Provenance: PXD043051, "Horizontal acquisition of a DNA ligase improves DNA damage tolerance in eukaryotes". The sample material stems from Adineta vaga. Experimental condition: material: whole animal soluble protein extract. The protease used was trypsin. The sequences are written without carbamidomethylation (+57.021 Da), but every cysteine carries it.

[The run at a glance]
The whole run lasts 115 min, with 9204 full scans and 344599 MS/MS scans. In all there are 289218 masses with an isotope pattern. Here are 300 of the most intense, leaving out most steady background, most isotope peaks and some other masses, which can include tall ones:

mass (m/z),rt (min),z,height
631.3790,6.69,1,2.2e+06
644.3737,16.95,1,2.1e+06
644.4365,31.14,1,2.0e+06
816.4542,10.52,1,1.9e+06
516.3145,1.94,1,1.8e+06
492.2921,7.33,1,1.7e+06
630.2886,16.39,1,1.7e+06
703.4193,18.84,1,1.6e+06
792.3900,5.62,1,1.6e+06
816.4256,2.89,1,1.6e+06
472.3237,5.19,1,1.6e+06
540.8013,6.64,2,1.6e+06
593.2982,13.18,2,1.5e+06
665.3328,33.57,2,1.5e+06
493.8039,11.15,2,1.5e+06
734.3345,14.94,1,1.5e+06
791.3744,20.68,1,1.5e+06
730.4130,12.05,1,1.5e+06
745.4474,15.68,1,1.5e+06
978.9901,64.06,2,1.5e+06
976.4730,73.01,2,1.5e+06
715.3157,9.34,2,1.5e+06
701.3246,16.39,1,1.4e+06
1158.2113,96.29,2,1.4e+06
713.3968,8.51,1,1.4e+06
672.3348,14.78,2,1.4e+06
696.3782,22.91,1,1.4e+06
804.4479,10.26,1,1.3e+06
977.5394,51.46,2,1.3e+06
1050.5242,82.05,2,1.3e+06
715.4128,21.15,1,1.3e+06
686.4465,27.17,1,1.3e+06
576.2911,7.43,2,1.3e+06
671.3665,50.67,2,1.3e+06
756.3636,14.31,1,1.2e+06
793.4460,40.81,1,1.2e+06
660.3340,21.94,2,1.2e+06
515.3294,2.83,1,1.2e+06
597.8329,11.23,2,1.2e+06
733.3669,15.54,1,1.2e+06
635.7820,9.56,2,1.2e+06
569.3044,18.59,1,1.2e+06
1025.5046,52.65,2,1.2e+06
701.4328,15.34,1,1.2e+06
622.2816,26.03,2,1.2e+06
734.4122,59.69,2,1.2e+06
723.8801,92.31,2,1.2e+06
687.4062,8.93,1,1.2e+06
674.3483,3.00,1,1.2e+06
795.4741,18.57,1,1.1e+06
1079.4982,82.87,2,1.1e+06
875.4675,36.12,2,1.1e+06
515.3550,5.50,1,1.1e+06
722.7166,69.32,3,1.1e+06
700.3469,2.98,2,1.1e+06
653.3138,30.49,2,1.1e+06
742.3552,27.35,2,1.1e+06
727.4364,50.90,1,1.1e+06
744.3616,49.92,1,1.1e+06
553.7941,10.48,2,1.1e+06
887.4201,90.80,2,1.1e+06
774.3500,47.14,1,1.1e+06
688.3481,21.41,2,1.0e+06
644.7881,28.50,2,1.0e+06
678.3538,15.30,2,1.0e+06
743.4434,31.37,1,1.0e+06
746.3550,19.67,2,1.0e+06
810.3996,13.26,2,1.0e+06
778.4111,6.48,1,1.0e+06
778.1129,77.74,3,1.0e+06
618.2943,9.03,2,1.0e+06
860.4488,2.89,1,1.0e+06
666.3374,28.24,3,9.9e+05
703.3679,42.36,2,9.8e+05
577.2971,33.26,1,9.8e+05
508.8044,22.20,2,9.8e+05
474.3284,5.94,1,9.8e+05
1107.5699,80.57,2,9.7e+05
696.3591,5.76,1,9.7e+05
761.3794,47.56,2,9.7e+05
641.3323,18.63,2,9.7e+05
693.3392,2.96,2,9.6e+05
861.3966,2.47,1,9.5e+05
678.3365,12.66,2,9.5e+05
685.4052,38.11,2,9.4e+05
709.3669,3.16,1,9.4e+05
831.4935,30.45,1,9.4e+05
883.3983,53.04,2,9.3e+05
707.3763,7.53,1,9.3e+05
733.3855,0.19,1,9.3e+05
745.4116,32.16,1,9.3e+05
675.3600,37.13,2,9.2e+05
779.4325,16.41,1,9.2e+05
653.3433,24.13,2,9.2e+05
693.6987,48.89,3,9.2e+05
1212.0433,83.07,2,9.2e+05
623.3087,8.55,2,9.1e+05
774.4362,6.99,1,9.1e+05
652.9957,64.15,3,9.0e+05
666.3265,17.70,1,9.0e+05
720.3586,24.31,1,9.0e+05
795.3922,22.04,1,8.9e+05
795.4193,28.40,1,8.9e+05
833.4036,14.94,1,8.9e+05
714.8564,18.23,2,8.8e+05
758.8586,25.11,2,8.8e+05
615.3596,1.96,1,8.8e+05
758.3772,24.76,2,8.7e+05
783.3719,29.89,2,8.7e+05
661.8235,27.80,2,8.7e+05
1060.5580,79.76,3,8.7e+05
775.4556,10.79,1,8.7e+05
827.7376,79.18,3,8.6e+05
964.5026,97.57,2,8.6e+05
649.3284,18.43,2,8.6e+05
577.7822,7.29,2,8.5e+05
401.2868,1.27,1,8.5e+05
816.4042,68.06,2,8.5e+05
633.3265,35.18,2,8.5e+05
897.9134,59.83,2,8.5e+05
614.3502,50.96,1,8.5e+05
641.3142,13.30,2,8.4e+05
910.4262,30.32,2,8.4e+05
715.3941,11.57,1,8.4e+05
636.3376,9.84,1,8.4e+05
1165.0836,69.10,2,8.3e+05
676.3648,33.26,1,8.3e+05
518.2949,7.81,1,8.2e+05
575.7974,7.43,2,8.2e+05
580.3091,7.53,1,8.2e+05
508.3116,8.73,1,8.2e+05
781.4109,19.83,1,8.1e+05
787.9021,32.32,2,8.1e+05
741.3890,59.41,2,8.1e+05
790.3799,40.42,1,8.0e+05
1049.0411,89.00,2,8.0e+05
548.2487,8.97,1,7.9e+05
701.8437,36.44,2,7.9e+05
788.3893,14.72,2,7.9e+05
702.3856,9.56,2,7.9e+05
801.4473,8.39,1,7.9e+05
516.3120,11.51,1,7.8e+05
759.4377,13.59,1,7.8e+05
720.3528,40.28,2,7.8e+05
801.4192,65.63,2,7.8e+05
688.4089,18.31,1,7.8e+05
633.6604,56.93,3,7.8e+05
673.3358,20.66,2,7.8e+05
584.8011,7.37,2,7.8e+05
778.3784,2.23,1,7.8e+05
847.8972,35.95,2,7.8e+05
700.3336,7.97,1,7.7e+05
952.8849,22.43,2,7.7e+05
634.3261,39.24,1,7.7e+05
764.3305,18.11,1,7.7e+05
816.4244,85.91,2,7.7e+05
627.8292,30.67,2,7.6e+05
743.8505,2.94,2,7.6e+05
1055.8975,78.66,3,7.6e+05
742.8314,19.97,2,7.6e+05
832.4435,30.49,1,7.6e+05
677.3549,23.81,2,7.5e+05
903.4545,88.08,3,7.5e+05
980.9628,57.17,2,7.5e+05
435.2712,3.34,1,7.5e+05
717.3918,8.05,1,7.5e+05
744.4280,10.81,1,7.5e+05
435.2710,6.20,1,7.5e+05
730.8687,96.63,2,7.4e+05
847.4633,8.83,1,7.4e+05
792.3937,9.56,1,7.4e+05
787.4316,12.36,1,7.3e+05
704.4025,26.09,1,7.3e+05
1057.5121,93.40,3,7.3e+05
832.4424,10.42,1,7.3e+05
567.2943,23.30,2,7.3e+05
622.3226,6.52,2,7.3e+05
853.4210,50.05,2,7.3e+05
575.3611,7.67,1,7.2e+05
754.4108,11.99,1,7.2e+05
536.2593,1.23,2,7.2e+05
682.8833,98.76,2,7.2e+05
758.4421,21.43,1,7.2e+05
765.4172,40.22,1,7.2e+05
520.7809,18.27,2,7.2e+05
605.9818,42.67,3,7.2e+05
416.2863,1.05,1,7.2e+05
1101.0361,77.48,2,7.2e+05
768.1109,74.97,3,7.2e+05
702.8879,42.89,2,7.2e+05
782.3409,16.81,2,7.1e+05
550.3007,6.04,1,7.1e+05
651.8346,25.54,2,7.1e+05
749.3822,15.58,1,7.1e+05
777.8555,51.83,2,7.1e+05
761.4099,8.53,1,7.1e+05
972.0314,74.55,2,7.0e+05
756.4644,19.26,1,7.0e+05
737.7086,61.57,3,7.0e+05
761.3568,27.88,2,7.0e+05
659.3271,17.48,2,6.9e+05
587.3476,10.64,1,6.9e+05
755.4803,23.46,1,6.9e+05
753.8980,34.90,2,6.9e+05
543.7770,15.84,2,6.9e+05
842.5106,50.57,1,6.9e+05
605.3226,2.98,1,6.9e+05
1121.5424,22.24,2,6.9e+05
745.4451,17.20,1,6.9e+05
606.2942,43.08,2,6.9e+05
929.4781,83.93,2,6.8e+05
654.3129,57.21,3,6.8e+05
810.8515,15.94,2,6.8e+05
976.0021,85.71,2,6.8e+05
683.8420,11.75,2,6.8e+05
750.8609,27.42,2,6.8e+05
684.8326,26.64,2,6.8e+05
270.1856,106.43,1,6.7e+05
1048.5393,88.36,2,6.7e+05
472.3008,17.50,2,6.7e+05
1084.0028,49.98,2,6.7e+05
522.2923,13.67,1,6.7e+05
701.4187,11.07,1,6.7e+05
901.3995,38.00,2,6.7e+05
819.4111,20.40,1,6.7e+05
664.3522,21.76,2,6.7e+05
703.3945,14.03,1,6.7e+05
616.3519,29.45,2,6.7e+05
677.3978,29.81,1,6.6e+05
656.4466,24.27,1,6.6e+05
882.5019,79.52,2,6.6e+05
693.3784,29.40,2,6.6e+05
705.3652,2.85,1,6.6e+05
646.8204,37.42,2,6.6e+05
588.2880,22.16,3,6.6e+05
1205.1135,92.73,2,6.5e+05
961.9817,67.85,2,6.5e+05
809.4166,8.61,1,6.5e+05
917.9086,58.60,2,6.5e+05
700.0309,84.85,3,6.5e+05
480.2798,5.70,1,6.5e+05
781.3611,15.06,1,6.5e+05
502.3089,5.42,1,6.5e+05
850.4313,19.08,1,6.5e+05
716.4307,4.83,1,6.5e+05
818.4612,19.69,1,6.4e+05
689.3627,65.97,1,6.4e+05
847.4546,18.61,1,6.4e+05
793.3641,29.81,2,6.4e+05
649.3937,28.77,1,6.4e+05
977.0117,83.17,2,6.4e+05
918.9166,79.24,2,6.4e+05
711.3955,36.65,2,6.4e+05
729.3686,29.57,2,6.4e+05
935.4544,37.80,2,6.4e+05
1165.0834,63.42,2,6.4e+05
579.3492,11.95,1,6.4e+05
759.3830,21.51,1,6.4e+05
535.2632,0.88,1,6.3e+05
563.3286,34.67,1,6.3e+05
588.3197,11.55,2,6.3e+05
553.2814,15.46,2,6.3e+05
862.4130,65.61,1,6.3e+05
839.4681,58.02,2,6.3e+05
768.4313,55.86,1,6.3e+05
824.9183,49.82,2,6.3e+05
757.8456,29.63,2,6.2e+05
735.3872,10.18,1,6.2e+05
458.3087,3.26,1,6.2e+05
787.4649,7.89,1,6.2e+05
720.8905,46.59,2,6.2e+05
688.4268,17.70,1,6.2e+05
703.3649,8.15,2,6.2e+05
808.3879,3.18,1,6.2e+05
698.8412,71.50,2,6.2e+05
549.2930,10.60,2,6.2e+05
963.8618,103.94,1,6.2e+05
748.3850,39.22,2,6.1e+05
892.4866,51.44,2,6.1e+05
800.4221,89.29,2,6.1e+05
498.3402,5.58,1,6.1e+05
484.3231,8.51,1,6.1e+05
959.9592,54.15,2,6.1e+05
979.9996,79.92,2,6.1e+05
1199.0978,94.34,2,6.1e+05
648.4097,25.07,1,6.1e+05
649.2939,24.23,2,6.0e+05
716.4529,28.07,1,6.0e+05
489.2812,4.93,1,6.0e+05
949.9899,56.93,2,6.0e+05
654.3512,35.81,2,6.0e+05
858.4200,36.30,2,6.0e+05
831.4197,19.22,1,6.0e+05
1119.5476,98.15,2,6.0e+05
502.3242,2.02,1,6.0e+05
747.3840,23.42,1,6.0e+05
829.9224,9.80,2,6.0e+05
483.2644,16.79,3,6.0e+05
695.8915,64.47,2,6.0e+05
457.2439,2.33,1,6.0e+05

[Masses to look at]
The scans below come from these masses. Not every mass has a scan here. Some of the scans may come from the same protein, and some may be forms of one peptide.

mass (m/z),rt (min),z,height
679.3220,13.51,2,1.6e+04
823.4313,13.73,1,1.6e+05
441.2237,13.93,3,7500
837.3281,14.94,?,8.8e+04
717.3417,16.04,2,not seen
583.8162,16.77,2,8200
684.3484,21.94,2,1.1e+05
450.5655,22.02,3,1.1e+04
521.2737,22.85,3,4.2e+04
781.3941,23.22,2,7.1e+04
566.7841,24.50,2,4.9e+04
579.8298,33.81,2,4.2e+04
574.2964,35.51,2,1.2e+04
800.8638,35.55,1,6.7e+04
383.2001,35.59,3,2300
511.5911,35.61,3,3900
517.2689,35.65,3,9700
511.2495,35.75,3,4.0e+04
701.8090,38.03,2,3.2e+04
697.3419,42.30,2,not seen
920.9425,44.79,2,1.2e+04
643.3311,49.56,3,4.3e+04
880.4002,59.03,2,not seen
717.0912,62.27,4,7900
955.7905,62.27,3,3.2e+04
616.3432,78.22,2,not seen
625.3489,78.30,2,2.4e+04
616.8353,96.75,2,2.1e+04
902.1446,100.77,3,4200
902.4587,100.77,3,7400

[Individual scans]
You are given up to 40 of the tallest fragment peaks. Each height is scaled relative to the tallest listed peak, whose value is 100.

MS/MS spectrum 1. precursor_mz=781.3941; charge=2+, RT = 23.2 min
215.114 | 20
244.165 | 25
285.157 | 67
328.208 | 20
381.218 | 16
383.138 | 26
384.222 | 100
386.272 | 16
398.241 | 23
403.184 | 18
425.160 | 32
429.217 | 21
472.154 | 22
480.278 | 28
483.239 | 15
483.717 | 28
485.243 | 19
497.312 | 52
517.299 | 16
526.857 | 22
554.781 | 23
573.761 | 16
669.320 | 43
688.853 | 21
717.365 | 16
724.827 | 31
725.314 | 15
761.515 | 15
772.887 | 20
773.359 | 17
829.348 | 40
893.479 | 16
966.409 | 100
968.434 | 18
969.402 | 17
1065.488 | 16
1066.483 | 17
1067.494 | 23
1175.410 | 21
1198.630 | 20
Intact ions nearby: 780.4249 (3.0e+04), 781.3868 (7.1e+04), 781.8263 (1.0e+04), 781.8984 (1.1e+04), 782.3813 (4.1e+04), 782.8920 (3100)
Fragment annotation:
966.409,y8
384.222,b4
285.157,b3
497.312,b5
669.320,y6
829.348,y7
480.278,b5-NH3
483.717,y8++
688.853,y12++
215.114,y2-NH3
772.887,p-NH3++
1066.483,y9 isotope
893.479,b8
1065.488,y9
483.239,y5
Putative peptide: GQVVLVHCWGGHGR
Certainty: 99%
Could also be: -

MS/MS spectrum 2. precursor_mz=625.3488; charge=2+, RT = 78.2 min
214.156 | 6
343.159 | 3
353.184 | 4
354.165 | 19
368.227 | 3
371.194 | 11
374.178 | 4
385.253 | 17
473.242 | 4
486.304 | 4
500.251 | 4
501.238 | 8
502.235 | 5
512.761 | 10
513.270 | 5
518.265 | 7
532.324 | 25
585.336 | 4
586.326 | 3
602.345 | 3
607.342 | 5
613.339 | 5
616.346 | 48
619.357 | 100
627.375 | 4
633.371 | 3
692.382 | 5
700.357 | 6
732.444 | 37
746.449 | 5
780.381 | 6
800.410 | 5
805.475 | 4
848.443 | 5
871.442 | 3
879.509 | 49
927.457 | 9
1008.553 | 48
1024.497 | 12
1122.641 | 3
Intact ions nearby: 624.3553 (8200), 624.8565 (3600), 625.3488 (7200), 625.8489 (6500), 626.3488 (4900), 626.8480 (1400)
Fragment annotation:
619.357,y5
879.509,y7
616.346,p-H2O++
1008.553,y8
732.444,y6
532.324,y4
354.165,b3-NH3
385.253,y3
371.194,b3
501.238,b4-NH3
518.265,b4
214.156,a2
613.339,b5-H2O
353.184,b3-H2O
500.251,b4-H2O
368.227,y3-NH3
Putative peptide: QLEFISFPIR
Certainty: 99%
Could also be: -

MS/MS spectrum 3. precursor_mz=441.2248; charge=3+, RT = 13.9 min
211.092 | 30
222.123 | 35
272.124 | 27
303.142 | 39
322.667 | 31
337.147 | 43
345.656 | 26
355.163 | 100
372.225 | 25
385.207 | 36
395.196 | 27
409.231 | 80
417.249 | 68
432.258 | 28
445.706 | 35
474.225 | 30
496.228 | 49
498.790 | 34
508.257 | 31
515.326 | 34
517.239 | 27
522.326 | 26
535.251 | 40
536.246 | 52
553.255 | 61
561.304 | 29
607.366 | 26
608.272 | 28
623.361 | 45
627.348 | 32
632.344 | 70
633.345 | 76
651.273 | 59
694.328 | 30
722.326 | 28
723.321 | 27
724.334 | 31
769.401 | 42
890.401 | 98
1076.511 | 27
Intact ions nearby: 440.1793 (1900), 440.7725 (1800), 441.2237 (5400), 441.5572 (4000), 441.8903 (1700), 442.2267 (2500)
Fragment annotation:
355.163,b3
890.401,b8
632.344,y5
553.255,b5
536.246,int(PTHAE)
337.147,b3-H2O
769.401,y6
535.251,b5-H2O
385.207,y6++
222.123,b2-H2O
445.706,b8++
561.304,y4
722.326,int(PTHAEW)
432.258,y3
Putative peptide: [Glu->pyro-Glu]-EKDPTHAEWVK
Certainty: 70%
Could also be: something unlisted (30%)

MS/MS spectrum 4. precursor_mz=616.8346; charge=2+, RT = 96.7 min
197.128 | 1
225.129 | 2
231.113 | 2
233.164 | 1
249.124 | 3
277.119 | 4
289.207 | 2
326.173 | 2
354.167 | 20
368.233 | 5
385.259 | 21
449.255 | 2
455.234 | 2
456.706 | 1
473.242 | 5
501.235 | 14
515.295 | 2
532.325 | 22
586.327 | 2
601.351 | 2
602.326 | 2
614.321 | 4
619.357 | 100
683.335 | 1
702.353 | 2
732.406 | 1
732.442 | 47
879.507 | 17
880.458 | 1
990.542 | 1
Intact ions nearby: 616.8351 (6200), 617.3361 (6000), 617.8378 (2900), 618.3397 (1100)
Against scan 2, the neutral mass is about 17.03 Da lighter. The peaks in common include scan 2's y3, y4, y5, y6 and y7. Moved by the same mass: that scan's b3 to 354.167, b4 to 501.235.
Fragment annotation:
619.357,y5
732.442,y6
532.325,y4
385.259,y3
354.167,b3
879.507,y7
501.235,b4
368.233,y3-NH3
473.242,a4
277.119,int(EF)
614.321,b5
249.124,int(EF-CO)
601.351,y5-H2O
602.326,y5-NH3
515.295,y4-NH3
326.173,a3
586.327,a5
990.542,y8-H2O
683.335,b6-H2O
197.128,a2
Putative peptide: [Gln->pyro-Glu]-QLEFISFPIR
Certainty: 99%
Could also be: -

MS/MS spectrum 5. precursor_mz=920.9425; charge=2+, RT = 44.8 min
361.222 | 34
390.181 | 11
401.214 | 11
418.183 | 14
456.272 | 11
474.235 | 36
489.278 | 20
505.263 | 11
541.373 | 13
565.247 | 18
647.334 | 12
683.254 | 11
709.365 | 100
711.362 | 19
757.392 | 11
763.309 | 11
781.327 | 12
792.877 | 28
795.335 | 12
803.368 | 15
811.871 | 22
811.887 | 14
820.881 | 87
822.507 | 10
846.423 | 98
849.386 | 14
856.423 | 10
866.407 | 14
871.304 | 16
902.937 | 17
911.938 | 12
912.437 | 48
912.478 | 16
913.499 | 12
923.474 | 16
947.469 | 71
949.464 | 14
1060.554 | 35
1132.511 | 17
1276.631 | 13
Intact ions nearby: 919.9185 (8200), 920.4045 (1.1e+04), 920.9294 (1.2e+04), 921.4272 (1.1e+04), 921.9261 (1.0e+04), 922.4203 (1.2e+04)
Fragment annotation:
709.365,y6
846.423,y7
820.881,y14++
947.469,y8
912.437,p-NH3++
474.235,y8++
1060.554,y9
361.222,y3
811.871,y14-H2O++
489.278,y4
565.247,b5
1132.511,b10
1276.631,y11
781.327,b7
911.938,p-H2O++
763.309,b7-H2O
Putative peptide: TVGCFSELTHGYQSVR
Certainty: 99%
Could also be: -

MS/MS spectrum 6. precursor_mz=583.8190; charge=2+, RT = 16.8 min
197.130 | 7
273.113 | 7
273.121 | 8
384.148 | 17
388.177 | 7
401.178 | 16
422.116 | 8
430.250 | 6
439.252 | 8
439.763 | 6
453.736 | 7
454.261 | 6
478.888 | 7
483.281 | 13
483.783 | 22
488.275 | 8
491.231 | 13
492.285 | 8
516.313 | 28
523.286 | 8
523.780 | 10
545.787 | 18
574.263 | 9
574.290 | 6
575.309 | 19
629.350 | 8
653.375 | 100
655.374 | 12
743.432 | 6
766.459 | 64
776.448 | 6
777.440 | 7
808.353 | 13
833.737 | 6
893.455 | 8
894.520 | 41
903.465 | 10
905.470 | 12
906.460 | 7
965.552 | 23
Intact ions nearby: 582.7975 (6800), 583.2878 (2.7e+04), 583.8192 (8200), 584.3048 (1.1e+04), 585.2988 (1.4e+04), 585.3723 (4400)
Fragment annotation:
653.375,y5
766.459,y6
894.520,y7
516.313,y4
965.552,y8
575.309,p-NH3++
384.148,b4-NH3
401.178,b4
483.281,y8++
439.252,y7-NH3++
273.121,b3
893.455,b8
Putative peptide: SNAQLHELVR
Certainty: 99%
Could also be: -

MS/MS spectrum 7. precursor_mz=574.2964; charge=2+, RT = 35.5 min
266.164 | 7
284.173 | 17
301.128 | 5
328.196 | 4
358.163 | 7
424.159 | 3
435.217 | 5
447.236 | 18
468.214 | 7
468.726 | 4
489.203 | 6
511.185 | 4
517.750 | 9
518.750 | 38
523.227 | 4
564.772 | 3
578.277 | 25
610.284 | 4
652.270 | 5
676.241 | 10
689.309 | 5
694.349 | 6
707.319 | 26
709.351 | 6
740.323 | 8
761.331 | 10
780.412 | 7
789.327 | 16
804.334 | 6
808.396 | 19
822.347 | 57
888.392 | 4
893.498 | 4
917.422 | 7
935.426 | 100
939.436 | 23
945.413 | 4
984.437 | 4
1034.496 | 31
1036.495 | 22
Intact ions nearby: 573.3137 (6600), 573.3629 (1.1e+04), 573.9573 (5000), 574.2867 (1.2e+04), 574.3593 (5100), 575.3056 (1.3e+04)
Fragment annotation:
935.426,y7
822.347,y6
1034.496,y8
707.319,y5
578.277,y4
447.236,y3
284.173,y2
517.750,y8++
358.163,int(LDE)
917.422,y7-H2O
266.164,y2-H2O
468.214,y7++
804.334,y6-H2O
489.203,int(LDEM)
301.128,int(YH)
689.309,y5-H2O
Putative peptide: IVLDEMYHK
Certainty: 99%
Could also be: -

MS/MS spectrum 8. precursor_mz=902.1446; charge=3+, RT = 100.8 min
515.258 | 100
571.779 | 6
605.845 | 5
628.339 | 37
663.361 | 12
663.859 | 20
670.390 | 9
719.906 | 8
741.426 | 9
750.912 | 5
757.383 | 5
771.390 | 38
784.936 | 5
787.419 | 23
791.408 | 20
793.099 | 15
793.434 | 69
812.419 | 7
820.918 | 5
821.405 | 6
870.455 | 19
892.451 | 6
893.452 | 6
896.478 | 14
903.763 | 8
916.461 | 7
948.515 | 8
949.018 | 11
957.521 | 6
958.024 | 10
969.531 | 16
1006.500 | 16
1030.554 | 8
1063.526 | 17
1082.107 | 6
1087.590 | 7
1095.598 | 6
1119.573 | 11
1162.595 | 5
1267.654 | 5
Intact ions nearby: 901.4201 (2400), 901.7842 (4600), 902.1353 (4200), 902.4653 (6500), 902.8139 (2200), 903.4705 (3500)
Fragment annotation:
515.258,y4
628.339,y5
791.408,y6
663.859,b12++
870.455,b8
969.531,b9
896.478,p-NH3+++
949.018,b17-NH3++
958.024,b17++ isotope
741.426,b7
670.390,b6
948.515,b17-H2O++
957.521,b17++
892.451,b16-NH3++
1095.598,b19++
Putative peptide: RDALTIAEVLEDVFLN[Deamidated]IYLPENR
Certainty: 60%
Could also be: RDALTIAEVLEDVFLNIYLPENR isolated at M+1 (5%); something unlisted (35%)
Deamidation and a 13C precursor both add about 1 Da.

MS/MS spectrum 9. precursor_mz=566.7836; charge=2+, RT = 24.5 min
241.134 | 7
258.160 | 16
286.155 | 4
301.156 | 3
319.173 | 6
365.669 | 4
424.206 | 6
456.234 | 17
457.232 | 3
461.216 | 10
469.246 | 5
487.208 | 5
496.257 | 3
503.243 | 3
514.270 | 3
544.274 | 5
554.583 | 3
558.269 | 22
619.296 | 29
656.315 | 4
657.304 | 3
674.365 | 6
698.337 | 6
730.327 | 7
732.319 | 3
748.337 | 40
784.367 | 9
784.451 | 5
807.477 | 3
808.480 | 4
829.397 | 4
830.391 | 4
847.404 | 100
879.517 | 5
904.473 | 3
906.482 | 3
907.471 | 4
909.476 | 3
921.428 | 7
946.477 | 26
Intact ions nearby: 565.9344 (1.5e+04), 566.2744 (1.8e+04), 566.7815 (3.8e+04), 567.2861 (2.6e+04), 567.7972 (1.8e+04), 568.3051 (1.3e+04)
Fragment annotation:
847.404,y7
748.337,y6
619.296,y5
946.477,y8
558.269,p-NH3++
456.234,y4
258.160,a2
730.327,y6-H2O
319.173,y3
424.206,y7++
830.391,y7-NH3
286.155,b2
829.397,y7-H2O
365.669,y6-H2O++
514.270,b4
496.257,b4-H2O
Putative peptide: WVVEYHSGR
Certainty: 99%
Could also be: -

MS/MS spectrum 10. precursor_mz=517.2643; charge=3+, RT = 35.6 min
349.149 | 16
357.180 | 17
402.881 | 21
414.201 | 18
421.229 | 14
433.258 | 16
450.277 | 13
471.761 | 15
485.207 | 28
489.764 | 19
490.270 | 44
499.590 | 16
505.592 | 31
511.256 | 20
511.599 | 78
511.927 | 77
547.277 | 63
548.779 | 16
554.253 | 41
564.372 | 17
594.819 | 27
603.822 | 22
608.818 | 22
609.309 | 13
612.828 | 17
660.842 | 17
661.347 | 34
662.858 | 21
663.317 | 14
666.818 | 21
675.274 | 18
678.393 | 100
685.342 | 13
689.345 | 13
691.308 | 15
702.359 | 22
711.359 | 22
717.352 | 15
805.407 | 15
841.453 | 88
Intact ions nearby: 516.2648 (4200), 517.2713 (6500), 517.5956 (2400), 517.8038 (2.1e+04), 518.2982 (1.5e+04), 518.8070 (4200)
Fragment annotation:
678.393,y5
841.453,y6
547.277,y8++
554.253,b5-H2O
485.207,b8-H2O++
594.819,y9-H2O++
702.359,y11-H2O++
711.359,y11++
603.822,y9++
402.881,y9+++
511.256,p-H2O+++
489.764,y7++
660.842,y10++
433.258,y3-NH3
691.308,b6-H2O
421.229,y6++
450.277,y3
Putative peptide: QTNLDHYDIFKR
Certainty: 99%
Could also be: -

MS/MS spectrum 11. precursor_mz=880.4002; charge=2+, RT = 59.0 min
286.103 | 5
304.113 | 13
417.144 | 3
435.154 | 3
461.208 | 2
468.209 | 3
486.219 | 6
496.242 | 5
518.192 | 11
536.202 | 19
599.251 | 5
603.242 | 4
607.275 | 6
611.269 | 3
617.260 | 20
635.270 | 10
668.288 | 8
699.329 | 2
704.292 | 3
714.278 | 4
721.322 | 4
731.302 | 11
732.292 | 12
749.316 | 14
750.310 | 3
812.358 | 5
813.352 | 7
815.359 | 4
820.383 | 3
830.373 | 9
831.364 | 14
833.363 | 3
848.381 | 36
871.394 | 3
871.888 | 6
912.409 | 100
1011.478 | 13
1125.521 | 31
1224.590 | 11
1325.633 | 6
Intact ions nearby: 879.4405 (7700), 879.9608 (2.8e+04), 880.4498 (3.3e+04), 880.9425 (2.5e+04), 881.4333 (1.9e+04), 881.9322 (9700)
Fragment annotation:
912.409,y8
848.381,b8
1125.521,y10
617.260,b6-H2O
536.202,b5
749.316,b7
1011.478,y9
304.113,b3
732.292,b7-NH3
731.302,b7-H2O
518.192,b5-H2O
1224.590,y11
635.270,b6
830.373,b8-H2O
668.288,y6
871.888,p-NH3++
607.275,a6
1325.633,y12
496.242,y4
286.103,b3-H2O
721.322,a7
603.242,int(PFGDGE)
815.359,y7
871.394,p-H2O++
435.154,b4
417.144,b4-H2O
611.269,y5
820.383,a8
461.208,int(EMTV)
Putative peptide: SSEMTVNVPFGDGEYK
Certainty: 99%
Could also be: -

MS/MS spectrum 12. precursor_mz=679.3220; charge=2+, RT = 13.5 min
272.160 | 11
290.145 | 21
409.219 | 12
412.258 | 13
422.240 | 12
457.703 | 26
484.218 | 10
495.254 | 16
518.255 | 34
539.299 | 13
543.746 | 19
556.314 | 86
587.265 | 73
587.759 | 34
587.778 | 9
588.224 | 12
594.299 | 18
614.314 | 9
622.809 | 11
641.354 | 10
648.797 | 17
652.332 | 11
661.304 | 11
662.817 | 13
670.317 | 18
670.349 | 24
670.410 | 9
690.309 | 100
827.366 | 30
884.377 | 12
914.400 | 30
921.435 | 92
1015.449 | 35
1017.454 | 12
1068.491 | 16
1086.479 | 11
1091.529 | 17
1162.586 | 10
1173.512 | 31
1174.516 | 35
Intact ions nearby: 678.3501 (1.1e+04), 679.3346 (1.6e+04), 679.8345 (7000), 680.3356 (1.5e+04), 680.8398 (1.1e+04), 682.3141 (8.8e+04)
Fragment annotation: nothing assigned
Putative peptide: no reliable match

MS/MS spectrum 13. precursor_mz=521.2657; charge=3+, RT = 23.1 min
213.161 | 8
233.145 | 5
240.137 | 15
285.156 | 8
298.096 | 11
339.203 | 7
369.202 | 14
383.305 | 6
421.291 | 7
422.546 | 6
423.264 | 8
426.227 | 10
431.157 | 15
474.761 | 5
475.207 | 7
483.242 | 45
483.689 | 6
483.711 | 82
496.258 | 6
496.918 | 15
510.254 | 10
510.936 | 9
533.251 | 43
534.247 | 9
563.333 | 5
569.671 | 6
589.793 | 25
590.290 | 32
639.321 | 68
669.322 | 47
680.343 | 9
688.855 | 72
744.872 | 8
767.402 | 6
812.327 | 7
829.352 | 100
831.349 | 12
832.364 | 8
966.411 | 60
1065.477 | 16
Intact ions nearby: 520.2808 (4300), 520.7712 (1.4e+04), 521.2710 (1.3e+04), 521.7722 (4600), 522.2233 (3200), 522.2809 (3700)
The same neutral mass as scan 1, at another charge and at about the same time. Shared peaks include that scan's b3, y5, y6, y7, y8, y8++, y9 and y12++.
Fragment annotation:
829.352,y7
483.711,y8++
688.855,y12++
639.321,y11++
966.411,y8
669.322,y6
483.242,y5
533.251,y9++
590.290,y10++ isotope
589.793,y10++
1065.477,y9
369.202,y3
298.096,int(HC)
510.254,int(LVHC)
426.227,y4
680.343,y12-NH3++
285.156,b3
213.161,int(VL)
812.327,y7-NH3
Putative peptide: GQVVLVHCWGGHGR
Certainty: 99%
Could also be: -

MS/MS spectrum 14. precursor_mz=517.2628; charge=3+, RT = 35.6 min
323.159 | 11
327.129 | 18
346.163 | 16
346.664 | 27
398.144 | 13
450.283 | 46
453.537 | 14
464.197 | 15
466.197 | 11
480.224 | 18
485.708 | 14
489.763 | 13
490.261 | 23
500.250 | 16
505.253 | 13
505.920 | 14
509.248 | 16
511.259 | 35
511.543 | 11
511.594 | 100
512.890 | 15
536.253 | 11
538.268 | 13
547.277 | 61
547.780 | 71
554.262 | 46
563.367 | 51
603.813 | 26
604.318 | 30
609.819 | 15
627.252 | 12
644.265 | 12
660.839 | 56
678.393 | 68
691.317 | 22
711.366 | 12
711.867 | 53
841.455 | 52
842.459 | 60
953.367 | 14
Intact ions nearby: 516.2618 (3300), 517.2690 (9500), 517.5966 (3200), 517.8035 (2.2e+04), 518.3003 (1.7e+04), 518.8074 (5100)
The same precursor as scan 10 and at about the same time. Shared peaks include that scan's y3, y5, y6, y7++, y8++, y9++, y10++ and y11++.
Fragment annotation:
511.594,p-NH3+++
547.780,y8++ isotope
678.393,y5
547.277,y8++
660.839,y10++
841.455,y6
563.367,y4
554.262,b5-H2O
450.283,y3
511.259,p-H2O+++
604.318,y9++ isotope
603.813,y9++
691.317,b6-H2O
480.224,int(NLDH)
327.129,b3-NH3
346.163,b6-H2O++
489.763,y7++
538.268,y8-H2O++
711.366,y11++
Putative peptide: QTNLDHYDIFKR
Certainty: 99%
Could also be: -

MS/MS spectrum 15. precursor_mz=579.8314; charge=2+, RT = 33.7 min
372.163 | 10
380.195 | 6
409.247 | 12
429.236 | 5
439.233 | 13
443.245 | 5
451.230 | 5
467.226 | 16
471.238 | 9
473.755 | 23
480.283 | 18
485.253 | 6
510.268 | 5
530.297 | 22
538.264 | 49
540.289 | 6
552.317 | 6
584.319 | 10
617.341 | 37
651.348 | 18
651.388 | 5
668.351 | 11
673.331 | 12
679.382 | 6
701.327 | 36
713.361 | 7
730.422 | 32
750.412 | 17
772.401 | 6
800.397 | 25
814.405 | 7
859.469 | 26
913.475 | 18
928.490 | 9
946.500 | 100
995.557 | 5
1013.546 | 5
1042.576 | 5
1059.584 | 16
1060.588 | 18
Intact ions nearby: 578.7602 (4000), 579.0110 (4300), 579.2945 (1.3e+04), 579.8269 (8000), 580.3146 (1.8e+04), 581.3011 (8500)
Fragment annotation: nothing assigned
Putative peptide: unknown

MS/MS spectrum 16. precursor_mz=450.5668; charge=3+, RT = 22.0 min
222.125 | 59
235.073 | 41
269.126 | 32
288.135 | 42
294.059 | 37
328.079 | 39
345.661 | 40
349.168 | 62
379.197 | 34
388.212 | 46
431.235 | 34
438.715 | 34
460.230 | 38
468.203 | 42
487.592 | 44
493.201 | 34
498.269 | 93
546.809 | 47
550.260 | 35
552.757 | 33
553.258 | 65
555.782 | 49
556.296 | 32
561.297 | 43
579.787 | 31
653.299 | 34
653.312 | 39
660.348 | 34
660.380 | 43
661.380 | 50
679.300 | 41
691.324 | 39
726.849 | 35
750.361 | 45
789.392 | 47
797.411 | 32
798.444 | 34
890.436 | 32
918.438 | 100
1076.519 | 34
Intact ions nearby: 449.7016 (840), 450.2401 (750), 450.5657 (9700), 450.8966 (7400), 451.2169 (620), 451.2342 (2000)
Fragment annotation:
918.438,b8
498.269,y8++
553.258,b5
222.125,b2-H2O
555.782,y9++
789.392,b7
750.361,int(PTHVEW)
561.297,y4
660.380,y5
345.661,b6++
552.757,b9++
890.436,a8
Putative peptide: [Glu->pyro-Glu]-EKDPTHVEWVK
Certainty: 75%
Could also be: something unlisted (25%)

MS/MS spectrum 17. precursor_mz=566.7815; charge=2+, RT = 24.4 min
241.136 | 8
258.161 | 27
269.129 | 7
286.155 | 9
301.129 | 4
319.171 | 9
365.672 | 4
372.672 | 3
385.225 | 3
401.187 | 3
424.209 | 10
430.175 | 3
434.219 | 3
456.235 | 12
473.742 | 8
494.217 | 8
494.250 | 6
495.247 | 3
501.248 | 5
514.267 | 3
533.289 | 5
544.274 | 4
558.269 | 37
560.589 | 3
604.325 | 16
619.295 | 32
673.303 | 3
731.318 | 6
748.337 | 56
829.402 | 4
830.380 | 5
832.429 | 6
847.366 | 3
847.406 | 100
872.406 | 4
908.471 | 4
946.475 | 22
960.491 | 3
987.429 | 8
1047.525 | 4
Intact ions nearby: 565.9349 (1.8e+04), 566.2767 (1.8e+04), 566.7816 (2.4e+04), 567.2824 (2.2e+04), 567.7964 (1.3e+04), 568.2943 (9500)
The same precursor as scan 9 and at about the same time. Shared peaks include scan 9's b4, y3, y4, y5, y6, y7, y7++ and y8.
Fragment annotation:
847.406,y7
748.337,y6
558.269,p-NH3++
619.295,y5
258.161,a2
946.475,y8
456.235,y4
424.209,y7++
319.171,y3
286.155,b2
473.742,y8++
731.318,y6-NH3
830.380,y7-NH3
301.129,int(YH)
829.402,y7-H2O
514.267,b4
385.225,b3
430.175,int(EYH)
Putative peptide: WVVEYHSGR
Certainty: 99%
Could also be: -

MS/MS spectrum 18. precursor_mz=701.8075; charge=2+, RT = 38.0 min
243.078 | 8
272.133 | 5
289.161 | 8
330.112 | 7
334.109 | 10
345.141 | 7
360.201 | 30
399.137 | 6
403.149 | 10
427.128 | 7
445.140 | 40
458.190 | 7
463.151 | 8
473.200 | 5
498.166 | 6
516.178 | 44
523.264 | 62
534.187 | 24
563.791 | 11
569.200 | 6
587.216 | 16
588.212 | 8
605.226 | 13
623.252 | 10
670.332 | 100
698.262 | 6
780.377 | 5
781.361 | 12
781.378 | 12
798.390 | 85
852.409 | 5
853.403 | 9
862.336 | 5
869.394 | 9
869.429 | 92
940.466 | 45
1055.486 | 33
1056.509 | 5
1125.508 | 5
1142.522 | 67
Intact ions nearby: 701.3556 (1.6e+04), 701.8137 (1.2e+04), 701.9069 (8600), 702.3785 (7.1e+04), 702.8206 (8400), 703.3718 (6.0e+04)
Fragment annotation:
670.332,y5
869.429,y7
798.390,y6
1142.522,y10
523.264,y4
940.466,y8
516.178,b5-H2O
445.140,b4-H2O
1055.486,y9
360.201,y3
534.187,b5
587.216,b6-H2O
605.226,b6
781.361,y6-NH3
334.109,int(MSD)
289.161,y2
463.151,b4
243.078,b2-H2O
345.141,int(SDAA)
330.112,b3-H2O
852.409,y7-NH3
862.336,b8-H2O
1125.508,y10-NH3
272.133,y2-NH3
Putative peptide: EMSDAAQFYANR
Certainty: 99%
Could also be: -

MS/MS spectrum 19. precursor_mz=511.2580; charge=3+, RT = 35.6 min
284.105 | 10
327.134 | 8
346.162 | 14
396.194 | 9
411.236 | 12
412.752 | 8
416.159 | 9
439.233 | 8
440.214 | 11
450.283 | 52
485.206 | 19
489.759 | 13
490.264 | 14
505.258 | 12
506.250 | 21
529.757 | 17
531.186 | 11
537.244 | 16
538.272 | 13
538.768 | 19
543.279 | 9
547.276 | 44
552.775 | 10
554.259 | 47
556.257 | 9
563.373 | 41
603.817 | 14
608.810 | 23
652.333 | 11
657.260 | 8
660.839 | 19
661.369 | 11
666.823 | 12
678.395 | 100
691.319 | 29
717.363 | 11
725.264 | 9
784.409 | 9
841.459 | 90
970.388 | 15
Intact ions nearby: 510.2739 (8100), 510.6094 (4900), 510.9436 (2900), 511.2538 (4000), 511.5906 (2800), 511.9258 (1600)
Relative to scan 14, this peptide measures about 18.01 Da lighter. Shared peaks include scan 14's y3, y4, y5, y6, y7++, y8++, y9++ and y10++.
Fragment annotation:
678.395,y5
841.459,y6
450.283,y3
554.259,b5
547.276,y8++
563.373,y4
691.319,b6
538.768,y8-NH3++
660.839,y10++
485.206,b8++
346.162,b6++
603.817,y9++
490.264,y7++ isotope
538.272,y8-H2O++
489.759,y7++
411.236,a4
505.258,p-H2O+++
531.186,int(DHYD)
661.369,y5-NH3
652.333,y10-NH3++
416.159,int(DHY)
439.233,b4
Putative peptide: QT[Dehydrated]NLDHYDIFKR
Certainty: 85%
Could also be: something unlisted (15%)

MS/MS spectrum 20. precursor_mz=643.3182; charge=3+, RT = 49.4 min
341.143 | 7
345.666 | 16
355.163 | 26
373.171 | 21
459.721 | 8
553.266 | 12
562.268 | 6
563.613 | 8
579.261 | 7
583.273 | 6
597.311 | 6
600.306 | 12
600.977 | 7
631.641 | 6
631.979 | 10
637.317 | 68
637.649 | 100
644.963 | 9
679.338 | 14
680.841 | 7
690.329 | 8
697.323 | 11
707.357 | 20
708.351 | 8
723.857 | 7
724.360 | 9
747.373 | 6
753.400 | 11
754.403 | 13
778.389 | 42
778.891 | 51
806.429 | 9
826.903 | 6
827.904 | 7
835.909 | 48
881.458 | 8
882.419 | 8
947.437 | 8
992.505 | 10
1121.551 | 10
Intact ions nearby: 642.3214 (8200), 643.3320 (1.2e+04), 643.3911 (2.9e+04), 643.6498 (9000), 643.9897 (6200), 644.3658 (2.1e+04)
Fragment annotation:
637.649,p-NH3+++
637.317,p-H2O+++
778.891,y12++ isotope
835.909,y13++
778.389,y12++
355.163,b3-H2O
373.171,b3
707.357,y5
345.666,b6-H2O++
679.338,y10++
553.266,b5-H2O
600.306,y14+++
1121.551,y8
992.505,y7
806.429,y6
724.360,b12-NH3++
690.329,b6-H2O
459.721,b8-H2O++
882.419,b14-H2O++
579.261,y4
723.857,b12-H2O++
826.903,y13-H2O++
Putative peptide: EKDPTHVEWVKDWMK
Certainty: 99%
Could also be: -

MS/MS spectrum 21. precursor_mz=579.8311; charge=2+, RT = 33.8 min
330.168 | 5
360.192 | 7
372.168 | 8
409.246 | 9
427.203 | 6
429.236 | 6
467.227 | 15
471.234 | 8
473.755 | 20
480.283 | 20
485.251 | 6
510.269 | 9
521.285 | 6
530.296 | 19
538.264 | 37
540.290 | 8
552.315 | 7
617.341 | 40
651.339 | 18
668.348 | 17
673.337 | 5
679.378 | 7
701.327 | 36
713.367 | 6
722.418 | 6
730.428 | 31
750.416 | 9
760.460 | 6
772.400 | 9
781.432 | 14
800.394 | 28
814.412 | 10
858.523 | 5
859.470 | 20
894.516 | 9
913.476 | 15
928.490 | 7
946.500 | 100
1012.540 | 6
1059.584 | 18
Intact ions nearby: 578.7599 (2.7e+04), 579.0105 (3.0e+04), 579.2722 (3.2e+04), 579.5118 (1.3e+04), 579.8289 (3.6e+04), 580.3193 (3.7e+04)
Fragment annotation: nothing assigned
Putative peptide: none found

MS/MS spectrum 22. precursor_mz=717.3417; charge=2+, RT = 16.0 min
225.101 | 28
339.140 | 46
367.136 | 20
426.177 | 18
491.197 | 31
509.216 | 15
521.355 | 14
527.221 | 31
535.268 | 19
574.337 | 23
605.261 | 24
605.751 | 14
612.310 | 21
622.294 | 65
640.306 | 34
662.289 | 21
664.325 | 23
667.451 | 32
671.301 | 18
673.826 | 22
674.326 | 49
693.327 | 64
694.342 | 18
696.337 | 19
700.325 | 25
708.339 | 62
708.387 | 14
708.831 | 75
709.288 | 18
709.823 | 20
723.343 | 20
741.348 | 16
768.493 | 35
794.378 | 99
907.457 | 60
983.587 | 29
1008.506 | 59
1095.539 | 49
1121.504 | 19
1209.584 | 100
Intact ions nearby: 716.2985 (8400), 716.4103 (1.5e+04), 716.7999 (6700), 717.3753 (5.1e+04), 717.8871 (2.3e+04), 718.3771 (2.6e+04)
Fragment annotation:
1209.584,y11
794.378,y7
708.831,p-NH3++
622.294,y5
693.327,y6
708.339,p-H2O++
907.457,y8
1008.506,y9
1095.539,y10
339.140,b3
640.306,b6
527.221,b5
225.101,b2
605.261,y5-NH3
673.826,y12++
612.310,a6
723.343,b7-H2O
535.268,y4
426.177,b4
741.348,b7
509.216,b5-H2O
Putative peptide: SHNSTITASSWSR
Certainty: 99%
Could also be: -

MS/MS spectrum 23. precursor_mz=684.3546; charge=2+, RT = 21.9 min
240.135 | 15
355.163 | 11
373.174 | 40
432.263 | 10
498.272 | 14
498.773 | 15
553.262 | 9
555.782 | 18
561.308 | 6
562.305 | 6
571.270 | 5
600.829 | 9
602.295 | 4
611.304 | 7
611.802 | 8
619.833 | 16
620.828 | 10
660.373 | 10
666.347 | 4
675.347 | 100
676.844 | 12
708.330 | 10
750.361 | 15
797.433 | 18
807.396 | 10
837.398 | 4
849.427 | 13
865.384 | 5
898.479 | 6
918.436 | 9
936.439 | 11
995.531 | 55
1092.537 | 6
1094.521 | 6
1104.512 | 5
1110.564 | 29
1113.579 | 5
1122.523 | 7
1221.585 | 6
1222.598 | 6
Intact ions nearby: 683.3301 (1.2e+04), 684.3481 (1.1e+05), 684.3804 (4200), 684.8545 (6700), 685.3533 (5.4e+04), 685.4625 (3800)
Relative to scan 20, this peptide measures about 560.24 Da lighter. Shared peaks include that scan's b3. Moved by the same mass, divided by the ion's charge: that scan's y7 to 432.263 (y3 here), y8 to 561.308 (y4 here), y12++ to 498.272 (y8++ here), y13++ to 555.782 (y9++ here).
Fragment annotation:
675.347,p-H2O++
995.531,y8
373.174,b3
1110.564,y9
555.782,y9++
797.433,y6
619.833,y10++
750.361,int(PTHVEW)
498.773,y8++ isotope
240.135,b2-H2O
498.272,y8++
355.163,b3-H2O
936.439,b8
660.373,y5
432.263,y3
708.330,b6
807.396,b7
553.262,b5-H2O
918.436,b8-H2O
611.802,b10++ isotope
611.304,b10++
1122.523,b9
1221.585,b10
1222.598,b10 isotope
1092.537,y9-H2O
1094.521,a9
898.479,y7
561.308,y4
571.270,b5
1104.512,b9-H2O
602.295,b10-H2O++
Putative peptide: EKDPTHVEWVK
Certainty: 99%
Could also be: -

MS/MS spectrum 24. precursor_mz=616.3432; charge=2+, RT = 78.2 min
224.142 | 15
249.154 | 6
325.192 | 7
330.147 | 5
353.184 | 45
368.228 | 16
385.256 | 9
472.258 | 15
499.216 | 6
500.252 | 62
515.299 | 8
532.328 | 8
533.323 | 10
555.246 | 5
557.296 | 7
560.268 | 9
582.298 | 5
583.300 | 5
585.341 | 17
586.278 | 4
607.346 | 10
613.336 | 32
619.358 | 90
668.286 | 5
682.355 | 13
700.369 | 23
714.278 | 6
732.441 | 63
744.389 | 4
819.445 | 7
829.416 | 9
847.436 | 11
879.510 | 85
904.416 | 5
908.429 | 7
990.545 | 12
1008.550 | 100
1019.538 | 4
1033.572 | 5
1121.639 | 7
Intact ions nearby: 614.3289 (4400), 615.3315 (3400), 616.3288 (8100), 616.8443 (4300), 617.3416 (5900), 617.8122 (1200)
Fragment annotation: nothing assigned
Putative peptide: not identified

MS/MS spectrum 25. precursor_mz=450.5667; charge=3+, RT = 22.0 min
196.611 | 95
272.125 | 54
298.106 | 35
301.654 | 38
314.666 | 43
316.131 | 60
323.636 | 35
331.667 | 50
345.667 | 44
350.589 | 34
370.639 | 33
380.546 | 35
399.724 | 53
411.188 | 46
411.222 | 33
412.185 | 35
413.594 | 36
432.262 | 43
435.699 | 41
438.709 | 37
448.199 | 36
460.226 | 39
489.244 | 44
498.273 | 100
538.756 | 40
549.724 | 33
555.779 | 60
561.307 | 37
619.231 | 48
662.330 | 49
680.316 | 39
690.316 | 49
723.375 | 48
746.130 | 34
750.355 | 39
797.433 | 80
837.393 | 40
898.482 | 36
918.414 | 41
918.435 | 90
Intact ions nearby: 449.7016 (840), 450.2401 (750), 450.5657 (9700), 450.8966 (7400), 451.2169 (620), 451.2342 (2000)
Against scan 23, the neutral mass is about 18.02 Da lighter. Shared peaks include that scan's y3, y4, y6, y7, y8++ and y9++. Shifted by that mass: that scan's b6 to 690.316, b8 to 918.435.
Fragment annotation:
498.273,y8++
918.435,b8
797.433,y6
555.779,y9++
662.330,a6
690.316,b6
345.667,b6++
432.262,y3
750.355,int(PTHVEW)
561.307,y4
898.482,y7
Putative peptide: [Glu->pyro-Glu]-EKDPTHVEWVK
Certainty: 60%
Could also be: something unlisted (40%)

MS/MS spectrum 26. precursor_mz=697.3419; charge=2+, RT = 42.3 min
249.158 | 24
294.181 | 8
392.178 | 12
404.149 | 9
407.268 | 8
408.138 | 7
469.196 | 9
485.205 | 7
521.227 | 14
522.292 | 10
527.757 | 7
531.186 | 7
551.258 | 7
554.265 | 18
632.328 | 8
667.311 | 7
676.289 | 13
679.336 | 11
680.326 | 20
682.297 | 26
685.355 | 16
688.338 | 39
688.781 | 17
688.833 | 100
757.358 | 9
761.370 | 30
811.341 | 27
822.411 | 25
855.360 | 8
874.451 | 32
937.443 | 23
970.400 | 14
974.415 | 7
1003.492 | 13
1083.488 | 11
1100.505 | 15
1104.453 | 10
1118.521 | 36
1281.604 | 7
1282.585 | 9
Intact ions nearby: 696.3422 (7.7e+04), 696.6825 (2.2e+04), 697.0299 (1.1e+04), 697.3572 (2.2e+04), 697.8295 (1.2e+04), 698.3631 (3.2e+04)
Compared with scan 14, the neutral mass is about 156.10 Da lighter. Shifted by that mass: scan 14's y3 to 294.181 (y2 here), y4 to 407.268 (y3 here), y5 to 522.292 (y4 here), y6 to 685.355 (y5 here).
Fragment annotation:
688.833,p-NH3++
688.338,p-H2O++
822.411,y6
937.443,y7
554.265,b5-H2O
685.355,y5
1100.505,b9
970.400,b8-NH3
1083.488,b9-NH3
522.292,y4
855.360,b7-NH3
407.268,y3
294.181,y2
485.205,b8-H2O++
531.186,int(DHYD)
Putative peptide: QTNLDHYDIFK
Certainty: 99%
Could also be: -

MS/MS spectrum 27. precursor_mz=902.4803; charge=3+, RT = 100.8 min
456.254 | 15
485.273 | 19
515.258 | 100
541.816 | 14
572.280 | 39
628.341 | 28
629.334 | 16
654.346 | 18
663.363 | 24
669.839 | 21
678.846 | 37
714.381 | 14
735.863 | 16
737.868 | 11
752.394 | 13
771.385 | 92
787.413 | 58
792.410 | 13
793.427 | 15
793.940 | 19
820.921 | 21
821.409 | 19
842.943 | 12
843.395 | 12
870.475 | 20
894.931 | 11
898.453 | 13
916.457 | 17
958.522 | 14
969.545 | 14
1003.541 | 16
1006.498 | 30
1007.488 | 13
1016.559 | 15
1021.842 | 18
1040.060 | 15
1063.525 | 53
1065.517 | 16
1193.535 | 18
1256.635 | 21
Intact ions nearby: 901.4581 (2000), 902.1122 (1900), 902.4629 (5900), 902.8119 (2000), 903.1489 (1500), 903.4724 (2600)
Fragment annotation:
515.258,y4
628.341,y5
870.475,b8
485.273,b9++
456.254,b4
969.545,b9
541.816,b10++
Putative peptide: RDALTIAEVLEDVFLN[Deamidated]IYLPENR isolated at M+1
Certainty: 60%
Could also be: RDALTIAEVLEDVFLNIYLPENR isolated at M+2 (15%); something unlisted (25%)
Deamidation and a 13C precursor both add about 1 Da.

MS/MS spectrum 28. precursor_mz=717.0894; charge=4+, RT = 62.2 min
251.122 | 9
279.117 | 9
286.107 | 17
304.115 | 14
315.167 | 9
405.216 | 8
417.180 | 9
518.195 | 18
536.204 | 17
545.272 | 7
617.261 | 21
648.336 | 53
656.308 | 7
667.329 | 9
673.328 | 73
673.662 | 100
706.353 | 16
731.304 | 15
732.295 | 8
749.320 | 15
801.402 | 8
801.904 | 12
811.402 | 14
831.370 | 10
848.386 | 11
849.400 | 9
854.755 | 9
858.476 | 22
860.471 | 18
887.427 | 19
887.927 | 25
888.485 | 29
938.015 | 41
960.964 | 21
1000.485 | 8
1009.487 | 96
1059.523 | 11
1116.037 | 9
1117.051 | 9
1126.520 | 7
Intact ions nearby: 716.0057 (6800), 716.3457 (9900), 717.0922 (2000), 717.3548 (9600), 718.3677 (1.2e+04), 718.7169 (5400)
Against scan 11, the neutral mass is about 1105.54 Da heavier. The peaks in common include that scan's b3, b5, b7 and b8.
Fragment annotation:
673.662,y17+++ isotope
1009.487,y17++
673.328,y17+++
648.336,y5
887.927,y15++ isotope
858.476,y7
960.964,y16++
617.261,b6-H2O
887.427,y15++
518.195,b5-H2O
286.107,b3-H2O
536.204,b5
706.353,y18+++
731.304,b7-H2O
749.320,b7
304.115,b3
801.904,y13++ isotope
848.386,b8
831.370,b8-NH3
854.755,y22+++
1116.037,y19++
417.180,int(PFGD)
315.167,int(TVN)
1000.485,y17-H2O++
801.402,y13++
405.216,y3-NH3
732.295,b7-NH3
Putative peptide: SSEMTVNVPFGDGEYKEHPIPEQFK
Certainty: 90%
Could also be: -

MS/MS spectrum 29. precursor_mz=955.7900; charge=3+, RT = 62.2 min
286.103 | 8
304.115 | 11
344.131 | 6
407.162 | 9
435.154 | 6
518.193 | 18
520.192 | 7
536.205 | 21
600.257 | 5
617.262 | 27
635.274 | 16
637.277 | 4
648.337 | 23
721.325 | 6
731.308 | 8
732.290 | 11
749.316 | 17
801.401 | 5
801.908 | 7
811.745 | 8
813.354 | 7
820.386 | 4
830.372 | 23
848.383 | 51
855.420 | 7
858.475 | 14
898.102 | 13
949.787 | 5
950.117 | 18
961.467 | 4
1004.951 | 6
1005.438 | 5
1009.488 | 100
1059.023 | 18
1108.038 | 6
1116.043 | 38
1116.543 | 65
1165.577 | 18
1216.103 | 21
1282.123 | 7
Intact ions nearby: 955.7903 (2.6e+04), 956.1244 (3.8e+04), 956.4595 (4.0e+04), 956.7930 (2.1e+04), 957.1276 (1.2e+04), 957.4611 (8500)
Same neutral mass as scan 28, at another charge and at about the same time. The peaks in common include that scan's b5, b7, b8, y5, y7, y13++, y17++ and y19++.
Fragment annotation:
1009.488,y17++
1116.543,y19++ isotope
848.383,b8
1116.043,y19++
617.262,b6-H2O
648.337,y5
830.372,b8-H2O
536.205,b5
1216.103,y21++
1059.023,y18++
1165.577,y20++
950.117,p-NH3+++
518.193,b5-H2O
749.316,b7
635.274,b6
858.475,y7
304.115,b3
732.290,b7-NH3
407.162,a4
286.103,b3-H2O
731.308,b7-H2O
801.908,y13++ isotope
435.154,b4
721.325,a7
801.401,y13++
949.787,p-H2O+++
820.386,a8
Putative peptide: SSEMTVNVPFGDGEYKEHPIPEQFK
Certainty: 90%
Could also be: -

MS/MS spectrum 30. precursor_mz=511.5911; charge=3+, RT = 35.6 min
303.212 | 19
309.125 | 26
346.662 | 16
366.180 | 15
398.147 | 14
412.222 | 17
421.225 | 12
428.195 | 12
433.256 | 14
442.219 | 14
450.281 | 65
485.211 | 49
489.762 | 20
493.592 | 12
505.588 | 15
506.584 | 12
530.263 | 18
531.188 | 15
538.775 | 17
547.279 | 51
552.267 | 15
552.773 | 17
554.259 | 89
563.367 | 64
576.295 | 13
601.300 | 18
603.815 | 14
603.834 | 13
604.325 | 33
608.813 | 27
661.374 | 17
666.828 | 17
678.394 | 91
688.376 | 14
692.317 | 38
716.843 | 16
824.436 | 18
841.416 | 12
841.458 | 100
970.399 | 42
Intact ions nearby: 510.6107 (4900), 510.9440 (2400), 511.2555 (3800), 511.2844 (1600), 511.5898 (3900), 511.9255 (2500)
Compared with scan 14, the neutral mass is about 17.02 Da lighter. Recurring here: that scan's y3, y4, y5, y6, y7++, y8++ and y9++.
Fragment annotation:
841.458,y6
678.394,y5
450.281,y3
563.367,y4
547.279,y8++
970.399,b8
309.125,b3-H2O
489.762,y7++
303.212,y2
824.436,y6-NH3
661.374,y5-NH3
412.222,y6-H2O++
531.188,int(DHYD)
366.180,int(LDH)
505.588,p-H2O+++
433.256,y3-NH3
603.815,y9++
421.225,y6++
Putative peptide: [Gln->pyro-Glu]-QTNLDHYDIFKR
Certainty: 99%
Could also be: -

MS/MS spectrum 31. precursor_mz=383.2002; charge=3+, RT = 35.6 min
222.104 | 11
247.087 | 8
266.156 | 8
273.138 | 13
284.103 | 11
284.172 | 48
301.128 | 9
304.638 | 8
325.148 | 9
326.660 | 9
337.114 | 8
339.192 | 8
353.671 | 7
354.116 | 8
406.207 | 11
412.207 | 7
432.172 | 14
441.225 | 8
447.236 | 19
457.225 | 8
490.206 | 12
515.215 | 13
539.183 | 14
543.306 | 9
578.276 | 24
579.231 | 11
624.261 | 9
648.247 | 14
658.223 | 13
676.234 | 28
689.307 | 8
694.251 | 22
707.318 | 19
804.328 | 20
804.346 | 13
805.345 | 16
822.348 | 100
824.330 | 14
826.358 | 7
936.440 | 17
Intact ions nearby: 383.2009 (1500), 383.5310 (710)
The same neutral mass as scan 7, in a different charge state and at about the same time. Shared peaks include that scan's y2, y3, y4, y5 and y6.
Fragment annotation:
822.348,y6
284.172,y2
578.276,y4
707.318,y5
447.236,y3
432.172,int(MYH)
539.183,int(DEMY)
689.307,y5-H2O
Putative peptide: IVLDEMYHK
Certainty: 99%
Could also be: -

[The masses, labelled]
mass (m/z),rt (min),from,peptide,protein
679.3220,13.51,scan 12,no label,-
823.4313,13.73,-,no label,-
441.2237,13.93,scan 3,[Glu->pyro-Glu]-EKDPTHAEWVK (uncertain),"a variant or close relative of C-CAP/cofactor C-like domain-containing protein (A0A813TF95), if the peptide is right"
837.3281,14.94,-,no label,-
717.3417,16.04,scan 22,SHNSTITASSWSR,Exportin-7/Ran-binding protein 17 TPR repeats domain-containing protein (A0A814E052)
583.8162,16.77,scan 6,SNAQLHELVR,Exportin-7/Ran-binding protein 17 TPR repeats domain-containing protein (A0A814E052)
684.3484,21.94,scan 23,EKDPTHVEWVK,C-CAP/cofactor C-like domain-containing protein (A0A813TF95)
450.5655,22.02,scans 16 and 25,[Glu->pyro-Glu]-EKDPTHVEWVK (uncertain),"C-CAP/cofactor C-like domain-containing protein (A0A813TF95), if the peptide is right"
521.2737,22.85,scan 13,GQVVLVHCWGGHGR,Tyrosine specific protein phosphatases domain-containing protein (A0A816CNV4)
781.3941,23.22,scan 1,GQVVLVHCWGGHGR,Tyrosine specific protein phosphatases domain-containing protein (A0A816CNV4)
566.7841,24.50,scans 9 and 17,WVVEYHSGR,C-CAP/cofactor C-like domain-containing protein (A0A813TF95)
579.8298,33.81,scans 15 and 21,no label,-
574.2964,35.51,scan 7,IVLDEMYHK,Tyrosine specific protein phosphatases domain-containing protein (A0A816CNV4)
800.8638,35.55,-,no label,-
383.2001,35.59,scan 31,IVLDEMYHK,Tyrosine specific protein phosphatases domain-containing protein (A0A816CNV4)
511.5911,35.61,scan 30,[Gln->pyro-Glu]-QTNLDHYDIFKR,Uncharacterized protein (A0A814HKK3)
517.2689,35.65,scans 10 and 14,QTNLDHYDIFKR,Uncharacterized protein (A0A814HKK3)
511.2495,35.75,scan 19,QT[Dehydrated]NLDHYDIFKR,Uncharacterized protein (A0A814HKK3)
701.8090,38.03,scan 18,EMSDAAQFYANR,C-CAP/cofactor C-like domain-containing protein (A0A813TF95)
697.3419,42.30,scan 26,QTNLDHYDIFK,Uncharacterized protein (A0A814HKK3)
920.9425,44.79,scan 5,TVGCFSELTHGYQSVR,Exportin-7/Ran-binding protein 17 TPR repeats domain-containing protein (A0A814E052)
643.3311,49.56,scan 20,EKDPTHVEWVKDWMK,a variant or close relative of C-CAP/cofactor C-like domain-containing protein (A0A813TF95)
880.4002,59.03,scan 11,SSEMTVNVPFGDGEYK,C-CAP/cofactor C-like domain-containing protein (A0A813TF95)
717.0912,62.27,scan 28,SSEMTVNVPFGDGEYKEHPIPEQFK,C-CAP/cofactor C-like domain-containing protein (A0A813TF95)
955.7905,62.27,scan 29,SSEMTVNVPFGDGEYKEHPIPEQFK,C-CAP/cofactor C-like domain-containing protein (A0A813TF95)
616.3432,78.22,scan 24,no label,-
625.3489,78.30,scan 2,QLEFISFPIR,a variant or close relative of Tyrosine specific protein phosphatases domain-containing protein (A0A816CNV4)
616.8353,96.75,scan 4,[Gln->pyro-Glu]-QLEFISFPIR,a variant or close relative of Tyrosine specific protein phosphatases domain-containing protein (A0A816CNV4)
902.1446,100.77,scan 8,RDALTIAEVLEDVFLN[Deamidated]IYLPENR (uncertain),"Uncharacterized protein (A0A814HKK3), if the peptide is right"
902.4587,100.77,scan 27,RDALTIAEVLEDVFLN[Deamidated]IYLPENR isolated at M+1 (uncertain),"Uncharacterized protein (A0A814HKK3), if the peptide is right"

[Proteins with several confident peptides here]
- Scans 1, 2, 4, 7, 13 and 31: 3 peptides of Tyrosine specific protein phosphatases domain-containing protein (EDS130_LOCUS27257, A0A816CNV4, Adineta ricciae) or of its close relatives.
- Scans 5, 6 and 22: 3 peptides of Exportin-7/Ran-binding protein 17 TPR repeats domain-containing protein (EDS130_LOCUS36324, A0A814E052, Adineta ricciae). These scans cover residues 368-377, 673-688 and 720-732 of its 1211 residues.
- Scans 9, 11, 17, 18, 20, 23, 28 and 29: 6 peptides of C-CAP/cofactor C-like domain-containing protein (QVE165_LOCUS4553, A0A813TF95, Adineta steineri) or of its close relatives. Scans 3, 16 and 25 may belong here too.
- Scans 10, 14, 19, 26 and 30: 2 peptides of Uncharacterized protein (EDS130_LOCUS4101, A0A814HKK3, Adineta ricciae). These scans cover residues 512-523 of its 835 residues. Scans 8 and 27 may belong here too.